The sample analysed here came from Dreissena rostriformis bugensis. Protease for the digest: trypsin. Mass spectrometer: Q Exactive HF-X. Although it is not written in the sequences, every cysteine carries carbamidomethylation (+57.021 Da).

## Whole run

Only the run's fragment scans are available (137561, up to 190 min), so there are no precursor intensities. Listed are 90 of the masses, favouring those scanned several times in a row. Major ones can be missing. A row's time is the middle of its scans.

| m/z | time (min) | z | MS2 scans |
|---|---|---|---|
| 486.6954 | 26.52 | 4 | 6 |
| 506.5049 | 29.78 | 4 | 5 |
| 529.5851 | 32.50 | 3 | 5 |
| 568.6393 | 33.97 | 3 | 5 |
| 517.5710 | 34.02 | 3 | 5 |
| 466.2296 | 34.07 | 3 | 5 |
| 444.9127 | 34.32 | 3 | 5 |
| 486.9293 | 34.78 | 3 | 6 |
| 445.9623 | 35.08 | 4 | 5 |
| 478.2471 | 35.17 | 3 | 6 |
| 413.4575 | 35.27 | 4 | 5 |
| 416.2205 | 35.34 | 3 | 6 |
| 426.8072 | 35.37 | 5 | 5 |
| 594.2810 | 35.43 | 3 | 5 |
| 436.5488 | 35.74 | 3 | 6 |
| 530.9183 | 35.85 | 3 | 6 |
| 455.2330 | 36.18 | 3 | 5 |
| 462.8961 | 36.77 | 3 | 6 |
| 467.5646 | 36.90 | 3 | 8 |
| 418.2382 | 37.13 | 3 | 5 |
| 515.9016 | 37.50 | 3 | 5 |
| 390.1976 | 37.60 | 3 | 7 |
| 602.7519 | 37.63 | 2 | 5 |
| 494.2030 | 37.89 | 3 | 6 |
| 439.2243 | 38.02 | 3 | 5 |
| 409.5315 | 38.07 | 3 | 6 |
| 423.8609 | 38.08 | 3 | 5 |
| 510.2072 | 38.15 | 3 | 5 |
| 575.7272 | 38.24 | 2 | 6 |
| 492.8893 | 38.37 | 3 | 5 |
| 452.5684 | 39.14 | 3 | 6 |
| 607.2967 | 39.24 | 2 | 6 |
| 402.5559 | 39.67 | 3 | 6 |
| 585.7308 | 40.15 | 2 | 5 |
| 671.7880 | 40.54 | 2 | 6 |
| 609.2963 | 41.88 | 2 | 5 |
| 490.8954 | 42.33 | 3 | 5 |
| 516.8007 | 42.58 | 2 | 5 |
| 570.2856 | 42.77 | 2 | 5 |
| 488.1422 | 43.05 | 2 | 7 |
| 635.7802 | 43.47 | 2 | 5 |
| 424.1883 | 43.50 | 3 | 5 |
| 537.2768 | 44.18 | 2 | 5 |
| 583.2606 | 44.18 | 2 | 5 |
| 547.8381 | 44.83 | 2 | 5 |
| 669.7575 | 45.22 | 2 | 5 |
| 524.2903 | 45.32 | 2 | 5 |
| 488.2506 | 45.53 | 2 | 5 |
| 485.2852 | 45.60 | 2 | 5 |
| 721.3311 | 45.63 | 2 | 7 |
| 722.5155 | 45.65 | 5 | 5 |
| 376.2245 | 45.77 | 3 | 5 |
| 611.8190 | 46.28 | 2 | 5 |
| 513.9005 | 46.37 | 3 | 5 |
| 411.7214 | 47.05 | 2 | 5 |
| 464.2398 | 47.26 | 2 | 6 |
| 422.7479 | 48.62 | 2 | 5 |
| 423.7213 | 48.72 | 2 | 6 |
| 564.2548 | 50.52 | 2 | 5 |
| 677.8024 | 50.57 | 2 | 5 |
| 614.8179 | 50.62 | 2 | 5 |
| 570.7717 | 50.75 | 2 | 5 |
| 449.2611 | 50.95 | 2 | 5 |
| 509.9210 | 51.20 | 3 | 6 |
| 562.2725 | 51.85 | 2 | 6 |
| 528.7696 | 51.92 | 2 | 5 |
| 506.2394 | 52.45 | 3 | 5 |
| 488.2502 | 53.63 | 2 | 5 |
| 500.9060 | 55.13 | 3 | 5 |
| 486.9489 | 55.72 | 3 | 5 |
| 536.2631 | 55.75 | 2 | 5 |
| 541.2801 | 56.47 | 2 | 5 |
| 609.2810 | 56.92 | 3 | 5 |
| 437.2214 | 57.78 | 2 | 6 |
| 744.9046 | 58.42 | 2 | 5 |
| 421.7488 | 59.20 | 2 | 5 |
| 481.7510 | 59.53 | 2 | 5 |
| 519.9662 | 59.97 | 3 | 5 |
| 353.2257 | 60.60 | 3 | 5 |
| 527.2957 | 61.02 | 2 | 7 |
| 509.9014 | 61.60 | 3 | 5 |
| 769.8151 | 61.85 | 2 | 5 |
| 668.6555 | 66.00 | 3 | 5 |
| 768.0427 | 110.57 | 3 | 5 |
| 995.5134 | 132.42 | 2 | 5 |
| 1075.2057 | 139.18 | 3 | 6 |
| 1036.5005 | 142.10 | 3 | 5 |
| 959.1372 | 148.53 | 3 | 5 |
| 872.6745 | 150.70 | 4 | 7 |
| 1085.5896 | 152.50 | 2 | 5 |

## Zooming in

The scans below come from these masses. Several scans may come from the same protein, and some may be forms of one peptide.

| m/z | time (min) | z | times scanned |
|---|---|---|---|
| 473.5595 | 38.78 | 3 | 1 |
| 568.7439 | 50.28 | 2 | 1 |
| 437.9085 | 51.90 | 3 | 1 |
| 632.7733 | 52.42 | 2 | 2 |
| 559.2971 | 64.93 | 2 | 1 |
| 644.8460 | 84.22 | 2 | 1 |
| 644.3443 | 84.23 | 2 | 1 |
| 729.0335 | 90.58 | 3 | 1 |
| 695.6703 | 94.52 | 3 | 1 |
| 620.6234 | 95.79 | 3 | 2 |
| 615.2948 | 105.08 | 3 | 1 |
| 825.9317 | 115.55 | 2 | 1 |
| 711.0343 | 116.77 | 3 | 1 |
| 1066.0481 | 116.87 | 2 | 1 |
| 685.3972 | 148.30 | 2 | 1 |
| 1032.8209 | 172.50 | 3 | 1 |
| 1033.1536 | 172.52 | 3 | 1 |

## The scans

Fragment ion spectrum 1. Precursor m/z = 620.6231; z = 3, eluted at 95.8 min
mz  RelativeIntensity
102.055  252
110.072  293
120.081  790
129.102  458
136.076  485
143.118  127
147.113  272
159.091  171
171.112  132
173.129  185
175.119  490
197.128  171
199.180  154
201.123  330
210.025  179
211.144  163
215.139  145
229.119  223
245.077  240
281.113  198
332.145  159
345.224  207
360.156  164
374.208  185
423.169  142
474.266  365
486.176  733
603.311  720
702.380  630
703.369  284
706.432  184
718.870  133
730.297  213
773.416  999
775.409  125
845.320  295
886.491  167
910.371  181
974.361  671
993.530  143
ID: HSM[+15.9949]NPFDEIAVEEAVR 99%
Protein: Electron transfer flavoprotein subunit beta (DPMN_075817, A0A9D3YIV6, Dreissena polymorpha)
Peak identities: 175.12 -> y1; 345.22 -> y3; 474.27 -> y4; 603.31 -> y5; 702.38 -> y6; 773.42 -> y7; 886.49 -> y8; 486.18 -> b4; 730.30 -> b6; 845.32 -> b7; 423.17 -> b7(2+); 974.36 -> b8; 910.37 -> b8-CH4SO; 143.12 -> int(AV-CO); 171.11 -> int(AV); 201.12 -> int(VE-CO); 229.12 -> int(VE); 245.08 -> int(DE); 360.16 -> int(PFD); 102.06 -> imm(E); 110.07 -> imm(H); 120.08 -> imm(F)

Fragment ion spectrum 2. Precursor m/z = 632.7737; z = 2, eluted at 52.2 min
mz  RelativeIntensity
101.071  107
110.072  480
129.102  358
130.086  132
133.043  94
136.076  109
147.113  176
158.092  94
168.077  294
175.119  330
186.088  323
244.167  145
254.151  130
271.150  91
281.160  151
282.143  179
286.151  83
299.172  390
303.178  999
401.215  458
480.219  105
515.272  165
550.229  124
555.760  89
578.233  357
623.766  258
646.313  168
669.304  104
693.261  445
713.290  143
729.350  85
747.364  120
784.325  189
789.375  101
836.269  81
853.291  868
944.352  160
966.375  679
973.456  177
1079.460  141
ID: QGILCDCDQR 99%
Protein: Uncharacterized protein (DPMN_129151, A0A9D4H0P7, Dreissena polymorpha)
Peak identities: 175.12 -> y1; 303.18 -> y2; 578.23 -> y4; 693.26 -> y5; 853.29 -> y6; 966.38 -> y7; 1079.46 -> y8; 186.09 -> b2; 299.17 -> b3; 286.15 -> y2-NH3; 836.27 -> y6-NH3; 168.08 -> b2-H2O; 281.16 -> b3-H2O; 282.14 -> b3-NH3; 669.30 -> b6-H2O; 944.35 -> b8-H2O; 101.07 -> a1; 158.09 -> a2; 623.77 -> prec-H2O(2+); 133.04 -> imm(C(cam))

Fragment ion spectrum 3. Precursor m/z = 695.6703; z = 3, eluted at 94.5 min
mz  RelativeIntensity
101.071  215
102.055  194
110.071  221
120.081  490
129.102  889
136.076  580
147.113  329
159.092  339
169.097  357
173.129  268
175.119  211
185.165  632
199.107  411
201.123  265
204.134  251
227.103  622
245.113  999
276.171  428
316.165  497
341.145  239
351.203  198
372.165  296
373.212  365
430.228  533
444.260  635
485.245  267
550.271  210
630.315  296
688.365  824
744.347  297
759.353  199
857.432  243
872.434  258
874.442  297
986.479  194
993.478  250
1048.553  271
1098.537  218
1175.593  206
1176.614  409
ID: AYHLVCLEPELEEAPEGK isolated at M+1 99%
Protein: DNA helicase (DPMN_161396, A0A9D4EPM5, Dreissena polymorpha)
Peak identities: 147.11 -> y1; 204.13 -> y2; 430.23 -> y4; 630.32 -> y6; 759.35 -> y7; 872.43 -> y8; 1098.54 -> y10; 372.17 -> b3; 485.25 -> b4; 744.35 -> b6; 857.43 -> b7; 986.48 -> b8; 129.10 -> y1-H2O; 102.06 -> imm(E); 110.07 -> imm(H); 136.08 -> imm(Y)

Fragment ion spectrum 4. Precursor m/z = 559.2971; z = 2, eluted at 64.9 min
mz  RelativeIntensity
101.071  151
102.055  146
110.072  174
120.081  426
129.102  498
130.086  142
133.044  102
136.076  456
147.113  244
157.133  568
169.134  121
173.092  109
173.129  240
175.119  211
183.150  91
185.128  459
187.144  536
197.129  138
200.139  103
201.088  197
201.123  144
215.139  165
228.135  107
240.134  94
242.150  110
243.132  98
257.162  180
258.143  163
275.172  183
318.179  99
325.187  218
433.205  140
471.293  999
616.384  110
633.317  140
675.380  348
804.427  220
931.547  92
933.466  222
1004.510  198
ID: LAEEGFPVQK 99%
Protein: Gamma-glutamyltransferase (DPMN_035729, A0A9D4M7U8, Dreissena polymorpha)
Peak identities: 147.11 -> y1; 275.17 -> y2; 471.29 -> y4; 675.38 -> y6; 804.43 -> y7; 933.47 -> y8; 1004.51 -> y9; 185.13 -> b2; 129.10 -> y1-H2O; 130.09 -> y1-NH3; 257.16 -> y2-H2O; 258.14 -> y2-NH3; 157.13 -> a2; 169.13 -> int(PV-CO); 173.09 -> int(AE-CO); 197.13 -> int(PV); 200.14 -> int(VQ-CO); 201.09 -> int(AE); 228.14 -> int(VQ); 325.19 -> int(PVQ); 101.07 -> imm(Q); 102.06 -> imm(E); 120.08 -> imm(F)

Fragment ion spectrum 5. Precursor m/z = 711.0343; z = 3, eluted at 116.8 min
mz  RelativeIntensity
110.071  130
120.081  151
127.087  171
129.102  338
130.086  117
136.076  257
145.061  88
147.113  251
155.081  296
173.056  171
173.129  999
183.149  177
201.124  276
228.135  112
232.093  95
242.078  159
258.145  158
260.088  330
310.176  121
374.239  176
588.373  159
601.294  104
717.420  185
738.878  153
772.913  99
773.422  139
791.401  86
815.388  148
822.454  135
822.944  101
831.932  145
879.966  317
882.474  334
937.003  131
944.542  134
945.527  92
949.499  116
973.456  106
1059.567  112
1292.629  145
ID: DGSLDVTREVDGGLETINIK 99%
Protein: Electron transfer flavoprotein subunit beta (DPMN_075817, A0A9D3YIV6, Dreissena polymorpha)
Peak identities: 147.11 -> y1; 374.24 -> y3; 588.37 -> y5; 717.42 -> y6; 944.54 -> y9; 1059.57 -> y10; 772.91 -> y14(2+); 822.45 -> y15(2+); 879.97 -> y16(2+); 173.06 -> b2; 260.09 -> b3; 973.46 -> b9; 129.10 -> y1-H2O; 130.09 -> y1-NH3; 242.08 -> b3-H2O; 145.06 -> a2; 232.09 -> a3; 228.14 -> int(GGL); 258.15 -> int(GSL); 773.42 -> y14(2+) M+1

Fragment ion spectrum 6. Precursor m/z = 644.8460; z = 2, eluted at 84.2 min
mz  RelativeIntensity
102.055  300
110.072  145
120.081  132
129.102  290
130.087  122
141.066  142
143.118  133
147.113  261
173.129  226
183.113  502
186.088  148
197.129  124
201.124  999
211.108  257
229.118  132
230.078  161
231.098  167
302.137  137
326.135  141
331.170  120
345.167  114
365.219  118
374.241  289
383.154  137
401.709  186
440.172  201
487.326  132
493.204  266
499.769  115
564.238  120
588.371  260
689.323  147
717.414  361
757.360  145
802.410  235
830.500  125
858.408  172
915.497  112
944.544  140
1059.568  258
ID: EVDGGLETINIK isolated at M+1 99%
Protein: Electron transfer flavoprotein subunit beta (DPMN_075817, A0A9D3YIV6, Dreissena polymorpha)
Peak identities: 147.11 -> y1; 374.24 -> y3; 487.33 -> y4; 588.37 -> y5; 717.41 -> y6; 830.50 -> y7; 944.54 -> y9; 1059.57 -> y10; 229.12 -> b2; 129.10 -> y1-H2O; 130.09 -> y1-NH3; 211.11 -> b2-H2O; 326.14 -> b3-H2O; 383.15 -> b4-H2O; 102.06 -> a1; 201.12 -> a2; 230.08 -> int(DGG); 231.10 -> int(ET)

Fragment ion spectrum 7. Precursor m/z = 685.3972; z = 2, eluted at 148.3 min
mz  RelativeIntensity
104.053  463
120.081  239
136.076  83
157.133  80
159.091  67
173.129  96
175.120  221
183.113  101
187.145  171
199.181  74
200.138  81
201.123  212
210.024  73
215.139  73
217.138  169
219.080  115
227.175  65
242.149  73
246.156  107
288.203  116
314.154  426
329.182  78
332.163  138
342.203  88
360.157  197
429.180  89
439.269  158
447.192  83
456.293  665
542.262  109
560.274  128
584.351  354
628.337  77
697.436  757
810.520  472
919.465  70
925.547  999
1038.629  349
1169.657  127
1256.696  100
ID: LSMLDILQPAIR 99%
Protein: Gamma-glutamyltransferase (DPMN_035729, A0A9D4M7U8, Dreissena polymorpha)
Peak identities: 175.12 -> y1; 288.20 -> y2; 456.29 -> y4; 584.35 -> y5; 697.44 -> y6; 810.52 -> y7; 925.55 -> y8; 1038.63 -> y9; 1256.70 -> y11; 201.12 -> b2; 332.16 -> b3; 560.27 -> b5; 439.27 -> y4-NH3; 183.11 -> b2-H2O; 314.15 -> b3-H2O; 542.26 -> b5-H2O; 173.13 -> a2; 199.18 -> int(IL-CO); 219.08 -> int(SM); 227.18 -> int(IL); 242.15 -> int(LQ); 342.20 -> int(LDI); 360.16 -> int(MLD); 447.19 -> int(SMLD); 104.05 -> imm(M)

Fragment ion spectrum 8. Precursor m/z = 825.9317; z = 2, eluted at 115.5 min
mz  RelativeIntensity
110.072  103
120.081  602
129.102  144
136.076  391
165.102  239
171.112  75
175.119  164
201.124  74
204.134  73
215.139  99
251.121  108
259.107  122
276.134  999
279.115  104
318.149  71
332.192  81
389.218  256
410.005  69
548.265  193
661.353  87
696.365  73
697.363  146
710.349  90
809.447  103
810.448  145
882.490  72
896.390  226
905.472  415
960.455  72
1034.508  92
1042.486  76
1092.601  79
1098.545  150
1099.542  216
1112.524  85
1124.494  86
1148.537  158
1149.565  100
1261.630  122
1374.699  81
ID: FQIINEPFLSEQGK isolated at M+1 99%
Protein: DNA helicase (DPMN_161396, A0A9D4EPM5, Dreissena polymorpha)
Peak identities: 204.13 -> y2; 332.19 -> y3; 548.27 -> y5; 661.35 -> y6; 905.47 -> y8; 1034.51 -> y9; 1148.54 -> y10; 1261.63 -> y11; 276.13 -> b2; 389.22 -> b3; 129.10 -> y1-H2O; 259.11 -> b2-NH3; 201.12 -> int(LS); 120.08 -> imm(F)

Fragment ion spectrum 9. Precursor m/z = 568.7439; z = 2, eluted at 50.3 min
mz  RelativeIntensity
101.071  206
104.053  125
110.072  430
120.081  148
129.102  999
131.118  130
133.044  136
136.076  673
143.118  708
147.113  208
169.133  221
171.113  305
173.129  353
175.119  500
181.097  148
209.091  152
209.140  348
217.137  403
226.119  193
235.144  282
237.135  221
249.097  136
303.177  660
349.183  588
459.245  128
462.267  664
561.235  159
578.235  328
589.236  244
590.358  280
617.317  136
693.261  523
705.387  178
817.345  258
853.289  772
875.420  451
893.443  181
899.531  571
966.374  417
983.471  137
Relative to scan 2, the neutral mass is about 128.06 Da lighter. Shared peaks include that scan's y1, y2, y4, y5, y6 and y7. Moved by the same mass: scan 2's b3 to 171.11 (b2 here).
ID: GILCDCDQR 99%
Protein: Uncharacterized protein (DPMN_129151, A0A9D4H0P7, Dreissena polymorpha)
Peak identities: 175.12 -> y1; 303.18 -> y2; 578.24 -> y4; 693.26 -> y5; 853.29 -> y6; 966.37 -> y7; 171.11 -> b2; 143.12 -> a2; 101.07 -> imm(Q); 133.04 -> imm(C(cam))

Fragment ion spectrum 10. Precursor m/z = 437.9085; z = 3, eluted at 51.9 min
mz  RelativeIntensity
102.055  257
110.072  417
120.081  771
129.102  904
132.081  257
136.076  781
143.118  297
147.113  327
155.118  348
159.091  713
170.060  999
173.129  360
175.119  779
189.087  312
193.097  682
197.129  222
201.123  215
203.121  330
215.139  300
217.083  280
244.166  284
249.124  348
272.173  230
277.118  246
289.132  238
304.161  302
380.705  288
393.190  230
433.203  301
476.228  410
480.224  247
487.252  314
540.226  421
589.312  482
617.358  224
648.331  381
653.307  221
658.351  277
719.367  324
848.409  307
ID: VMLGGPVEEKPR 75%
Protein: DNA helicase (DPMN_161396, A0A9D4EPM5, Dreissena polymorpha), if the peptide is right
Peak identities: 175.12 -> y1; 272.17 -> y2; 658.35 -> y5; 203.12 -> a2; 102.06 -> imm(E)
Apparently also in the isolation window: WFEEASKEER (3+), giving 304.16 -> y2; 433.20 -> y3; 648.33 -> y5; 719.37 -> y6; 848.41 -> y7

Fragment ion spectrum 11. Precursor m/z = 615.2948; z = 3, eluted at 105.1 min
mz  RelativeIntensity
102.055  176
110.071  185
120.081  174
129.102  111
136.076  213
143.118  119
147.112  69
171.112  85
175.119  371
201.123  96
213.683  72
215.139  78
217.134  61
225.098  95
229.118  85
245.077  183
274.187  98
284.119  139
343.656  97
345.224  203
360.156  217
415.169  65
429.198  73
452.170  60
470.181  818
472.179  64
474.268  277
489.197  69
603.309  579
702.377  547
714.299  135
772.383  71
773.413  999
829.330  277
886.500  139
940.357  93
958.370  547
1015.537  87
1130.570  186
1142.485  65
Compared with scan 1, this peptide measures about 15.98 Da lighter. Shared peaks include scan 1's y1, y3, y4, y5, y6, y7 and y8. Shifted by that mass, divided by the ion's charge: scan 1's b4 to 470.18, b6 to 714.30, b7 to 829.33, b7(2+) to 415.17, b8 to 958.37.
ID: HSMNPFDEIAVEEAVR 99%
Protein: Electron transfer flavoprotein subunit beta (DPMN_075817, A0A9D3YIV6, Dreissena polymorpha)
Peak identities: 175.12 -> y1; 274.19 -> y2; 345.22 -> y3; 474.27 -> y4; 603.31 -> y5; 702.38 -> y6; 773.41 -> y7; 886.50 -> y8; 1015.54 -> y9; 1130.57 -> y10; 225.10 -> b2; 470.18 -> b4; 284.12 -> b5(2+); 714.30 -> b6; 829.33 -> b7; 415.17 -> b7(2+); 958.37 -> b8; 1142.49 -> b10; 452.17 -> b4-H2O; 940.36 -> b8-H2O; 143.12 -> int(AV-CO); 171.11 -> int(AV); 201.12 -> int(VE-CO); 229.12 -> int(VE); 245.08 -> int(DE); 360.16 -> int(PFD); 429.20 -> int(DEIA); 489.20 -> int(PFDE); 102.06 -> imm(E); 110.07 -> imm(H); 120.08 -> imm(F)

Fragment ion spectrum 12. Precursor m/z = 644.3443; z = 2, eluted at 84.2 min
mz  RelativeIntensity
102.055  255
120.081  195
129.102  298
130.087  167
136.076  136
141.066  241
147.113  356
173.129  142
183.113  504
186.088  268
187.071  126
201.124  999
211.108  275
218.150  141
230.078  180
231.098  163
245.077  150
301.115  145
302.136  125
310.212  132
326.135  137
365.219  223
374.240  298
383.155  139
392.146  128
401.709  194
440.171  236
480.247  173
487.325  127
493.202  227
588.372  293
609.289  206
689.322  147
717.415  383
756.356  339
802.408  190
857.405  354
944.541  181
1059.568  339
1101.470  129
Relative to scan 5, the neutral mass is about 843.41 Da lighter. The peaks in common include that scan's y1, y3, y5, y6, y9 and y10.
ID: EVDGGLETINIK 99%
Protein: Electron transfer flavoprotein subunit beta (DPMN_075817, A0A9D3YIV6, Dreissena polymorpha)
Peak identities: 147.11 -> y1; 374.24 -> y3; 487.33 -> y4; 588.37 -> y5; 717.42 -> y6; 944.54 -> y9; 1059.57 -> y10; 129.10 -> y1-H2O; 130.09 -> y1-NH3; 211.11 -> b2-H2O; 326.14 -> b3-H2O; 383.16 -> b4-H2O; 102.06 -> a1; 201.12 -> a2; 230.08 -> int(DGG); 231.10 -> int(ET)

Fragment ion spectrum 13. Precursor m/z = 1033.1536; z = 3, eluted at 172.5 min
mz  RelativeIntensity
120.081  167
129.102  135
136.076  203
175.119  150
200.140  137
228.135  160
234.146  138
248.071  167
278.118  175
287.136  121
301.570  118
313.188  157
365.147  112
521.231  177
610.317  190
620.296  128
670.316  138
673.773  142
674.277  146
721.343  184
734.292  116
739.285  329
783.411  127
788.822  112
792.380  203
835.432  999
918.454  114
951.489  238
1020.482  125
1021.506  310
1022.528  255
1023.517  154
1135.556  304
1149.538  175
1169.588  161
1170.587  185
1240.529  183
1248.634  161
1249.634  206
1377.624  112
ID: QAIDDDCNQTGQMLAAILDWPQGTFASK isolated at M+3 60%
Protein: Electron transfer flavoprotein subunit beta (DPMN_075817, A0A9D3YIV6, Dreissena polymorpha), if the peptide is right
Peak identities: 234.15 -> y2; 610.32 -> y6; 835.43 -> y8; 1021.51 -> y9; 1249.63 -> y11; 313.19 -> b3; 129.10 -> y1-H2O; 721.34 -> y7-NH3; 287.14 -> int(QTG); 120.08 -> imm(F)

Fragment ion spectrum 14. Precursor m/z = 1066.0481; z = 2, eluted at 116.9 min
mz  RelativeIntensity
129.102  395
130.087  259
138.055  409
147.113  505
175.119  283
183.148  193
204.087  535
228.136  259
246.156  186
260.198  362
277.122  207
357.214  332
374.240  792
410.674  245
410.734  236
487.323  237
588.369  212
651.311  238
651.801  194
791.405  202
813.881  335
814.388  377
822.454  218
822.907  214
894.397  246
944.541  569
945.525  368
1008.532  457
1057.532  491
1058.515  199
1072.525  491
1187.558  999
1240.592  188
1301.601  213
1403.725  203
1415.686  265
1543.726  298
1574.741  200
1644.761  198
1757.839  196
The same neutral mass as scan 5, in a different charge state and at about the same time. Shared peaks include scan 5's y1, y3, y5, y9 and y15(2+).
ID: DGSLDVTREVDGGLETINIK 99%
Protein: Electron transfer flavoprotein subunit beta (DPMN_075817, A0A9D3YIV6, Dreissena polymorpha)
Peak identities: 147.11 -> y1; 260.20 -> y2; 374.24 -> y3; 487.32 -> y4; 588.37 -> y5; 944.54 -> y9; 822.45 -> y15(2+); 1008.53 -> y19(2+); 1072.53 -> b10; 1187.56 -> b11; 1301.60 -> b13; 651.31 -> b13(2+); 1543.73 -> b15; 1644.76 -> b16; 1757.84 -> b17; 129.10 -> y1-H2O; 130.09 -> y1-NH3; 357.21 -> y3-NH3; 813.88 -> b16-H2O(2+); 814.39 -> b16-NH3(2+); 1057.53 -> prec-NH3(2+); 228.14 -> int(IN)

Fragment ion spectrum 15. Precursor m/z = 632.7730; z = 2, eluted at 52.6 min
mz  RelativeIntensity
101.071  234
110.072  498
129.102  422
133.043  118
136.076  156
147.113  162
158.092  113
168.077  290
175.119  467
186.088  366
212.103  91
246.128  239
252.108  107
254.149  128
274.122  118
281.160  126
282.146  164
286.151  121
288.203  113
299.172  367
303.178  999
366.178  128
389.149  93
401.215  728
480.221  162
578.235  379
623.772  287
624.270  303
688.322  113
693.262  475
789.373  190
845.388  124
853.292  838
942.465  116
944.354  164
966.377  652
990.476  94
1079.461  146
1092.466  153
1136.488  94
The same precursor as scan 2 and at about the same time. Shared peaks include that scan's b3, y1, y2, y4, y5, y6, y7 and y8.
ID: QGILCDCDQR 99%
Protein: Uncharacterized protein (DPMN_129151, A0A9D4H0P7, Dreissena polymorpha)
Peak identities: 175.12 -> y1; 303.18 -> y2; 578.24 -> y4; 693.26 -> y5; 853.29 -> y6; 966.38 -> y7; 1079.46 -> y8; 1136.49 -> y9; 186.09 -> b2; 299.17 -> b3; 286.15 -> y2-NH3; 168.08 -> b2-H2O; 281.16 -> b3-H2O; 282.15 -> b3-NH3; 944.35 -> b8-H2O; 101.07 -> a1; 158.09 -> a2; 623.77 -> prec-H2O(2+); 246.13 -> int(LC-CO); 274.12 -> int(LC); 389.15 -> int(LCD); 133.04 -> imm(C(cam)); 624.27 -> prec-H2O(2+) M+1

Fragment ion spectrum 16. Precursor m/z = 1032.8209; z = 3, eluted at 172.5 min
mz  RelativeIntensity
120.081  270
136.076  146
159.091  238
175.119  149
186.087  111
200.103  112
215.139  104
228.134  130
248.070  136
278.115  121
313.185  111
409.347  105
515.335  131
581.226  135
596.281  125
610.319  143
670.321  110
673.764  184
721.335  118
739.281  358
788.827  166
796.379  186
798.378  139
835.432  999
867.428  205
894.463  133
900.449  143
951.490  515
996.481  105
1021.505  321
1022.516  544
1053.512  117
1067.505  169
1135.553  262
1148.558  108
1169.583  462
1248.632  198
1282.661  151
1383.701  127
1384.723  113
ID: QAIDDDCNQTGQMLAAILDWPQGTFASK isolated at M+2 60%
Protein: Electron transfer flavoprotein subunit beta (DPMN_075817, A0A9D3YIV6, Dreissena polymorpha), if the peptide is right
Peak identities: 610.32 -> y6; 835.43 -> y8; 1021.51 -> y9; 200.10 -> b2; 313.19 -> b3; 120.08 -> imm(F); 159.09 -> imm(W); 1022.52 -> y9 M+1

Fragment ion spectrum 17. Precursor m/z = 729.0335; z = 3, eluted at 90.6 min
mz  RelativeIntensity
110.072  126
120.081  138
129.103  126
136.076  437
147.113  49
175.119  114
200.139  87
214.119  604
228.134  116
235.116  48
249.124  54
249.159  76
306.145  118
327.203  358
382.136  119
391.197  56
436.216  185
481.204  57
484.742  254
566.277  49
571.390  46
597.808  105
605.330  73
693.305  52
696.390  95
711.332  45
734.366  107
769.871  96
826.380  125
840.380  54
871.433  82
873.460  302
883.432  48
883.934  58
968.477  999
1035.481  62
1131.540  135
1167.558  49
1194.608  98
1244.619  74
ID: AAYLNLTQDPSHPAMALNTR isolated at M+1 85%
Protein: DNA helicase (DPMN_161396, A0A9D4EPM5, Dreissena polymorpha)
Peak identities: 175.12 -> y1; 873.46 -> y8; 1194.61 -> y11; 597.81 -> y11(2+); 769.87 -> y14(2+); 883.43 -> y16(2+); 306.15 -> b3; 391.20 -> int(YLN); 110.07 -> imm(H); 136.08 -> imm(Y); 883.93 -> y16(2+) M+1

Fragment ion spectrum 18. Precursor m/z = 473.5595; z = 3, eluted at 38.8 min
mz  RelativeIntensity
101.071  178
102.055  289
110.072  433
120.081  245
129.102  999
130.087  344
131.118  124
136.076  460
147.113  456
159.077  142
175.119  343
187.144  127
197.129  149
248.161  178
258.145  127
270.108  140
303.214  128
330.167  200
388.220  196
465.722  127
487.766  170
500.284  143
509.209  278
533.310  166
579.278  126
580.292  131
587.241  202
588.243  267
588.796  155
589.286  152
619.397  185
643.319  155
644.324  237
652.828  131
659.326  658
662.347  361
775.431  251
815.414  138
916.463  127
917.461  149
ID: QGM[+15.9949]VSPTGEAPAEK isolated at M+1 50%; alternatively QGMVSP[+15.9949]TGEAPAEK isolated at M+1 5%
Protein: DNA helicase (DPMN_161396, A0A9D4EPM5, Dreissena polymorpha), if the peptide is right
Peak identities under the best match: 147.11 -> y1; 258.15 -> y5(2+); 644.32 -> y6; 129.10 -> y1-H2O; 130.09 -> y1-NH3; 330.17 -> y3-NH3; 101.07 -> a1; 102.06 -> imm(E)

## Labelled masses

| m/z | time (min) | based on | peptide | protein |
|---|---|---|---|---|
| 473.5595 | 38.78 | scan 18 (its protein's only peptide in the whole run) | QGM[+15.9949]VSPTGEAPAEK isolated at M+1 (uncertain) | DNA helicase (A0A9D4EPM5), if the peptide is right (rests on one peptide) |
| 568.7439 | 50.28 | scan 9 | GILCDCDQR | Uncharacterized protein (A0A9D4H0P7) |
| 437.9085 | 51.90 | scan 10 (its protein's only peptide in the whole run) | VMLGGPVEEKPR (uncertain) | DNA helicase (A0A9D4EPM5), if the peptide is right (rests on one peptide) |
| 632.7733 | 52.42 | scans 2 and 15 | QGILCDCDQR | Uncharacterized protein (A0A9D4H0P7) |
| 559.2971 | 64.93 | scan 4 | LAEEGFPVQK | Gamma-glutamyltransferase (A0A9D4M7U8) |
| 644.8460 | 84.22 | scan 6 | EVDGGLETINIK isolated at M+1 | Electron transfer flavoprotein subunit beta (A0A9D3YIV6) |
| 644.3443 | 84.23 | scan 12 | EVDGGLETINIK | Electron transfer flavoprotein subunit beta (A0A9D3YIV6) |
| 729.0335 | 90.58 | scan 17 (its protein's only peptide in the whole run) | AAYLNLTQDPSHPAMALNTR isolated at M+1 | DNA helicase (A0A9D4EPM5) (rests on one peptide) |
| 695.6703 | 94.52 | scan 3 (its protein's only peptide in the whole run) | AYHLVCLEPELEEAPEGK isolated at M+1 | DNA helicase (A0A9D4EPM5) (rests on one peptide) |
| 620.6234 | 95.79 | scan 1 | HSM[+15.9949]NPFDEIAVEEAVR | Electron transfer flavoprotein subunit beta (A0A9D3YIV6) |
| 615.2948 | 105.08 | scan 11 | HSMNPFDEIAVEEAVR | Electron transfer flavoprotein subunit beta (A0A9D3YIV6) |
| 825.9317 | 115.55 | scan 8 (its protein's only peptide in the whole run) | FQIINEPFLSEQGK isolated at M+1 | DNA helicase (A0A9D4EPM5) (rests on one peptide) |
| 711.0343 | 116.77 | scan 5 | DGSLDVTREVDGGLETINIK | Electron transfer flavoprotein subunit beta (A0A9D3YIV6) |
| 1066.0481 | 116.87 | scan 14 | DGSLDVTREVDGGLETINIK | Electron transfer flavoprotein subunit beta (A0A9D3YIV6) |
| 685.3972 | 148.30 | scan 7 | LSMLDILQPAIR | Gamma-glutamyltransferase (A0A9D4M7U8) |
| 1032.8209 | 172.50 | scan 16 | QAIDDDCNQTGQMLAAILDWPQGTFASK isolated at M+2 (uncertain) | Electron transfer flavoprotein subunit beta (A0A9D3YIV6), if the peptide is right |
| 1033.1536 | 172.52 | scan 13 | QAIDDDCNQTGQMLAAILDWPQGTFASK isolated at M+3 (uncertain) | Electron transfer flavoprotein subunit beta (A0A9D3YIV6), if the peptide is right |

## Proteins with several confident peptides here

- Scans 1, 5, 6, 11, 12 and 14: 3 peptides of Electron transfer flavoprotein subunit beta (DPMN_075817, A0A9D3YIV6, Dreissena polymorpha). These scans cover residues 36-51 and 157-176 of its 257 residues. Scans 13 and 16 may belong here too.
- Scans 2, 9 and 15: 2 peptides of Uncharacterized protein (DPMN_129151, A0A9D4H0P7, Dreissena polymorpha). These scans cover residues 26-35 of its 63 residues.
- Scans 3, 8 and 17: 3 peptides of DNA helicase (DPMN_161396, A0A9D4EPM5, Dreissena polymorpha). These scans cover residues 435-452, 2322-2335 and 2366-2385 of its 2509 residues. Scans 10 and 18 may belong here too.
- Scans 4 and 7: 2 peptides of Gamma-glutamyltransferase (DPMN_035729, A0A9D4M7U8, Dreissena polymorpha). These scans cover residues 137-158 of its 560 residues.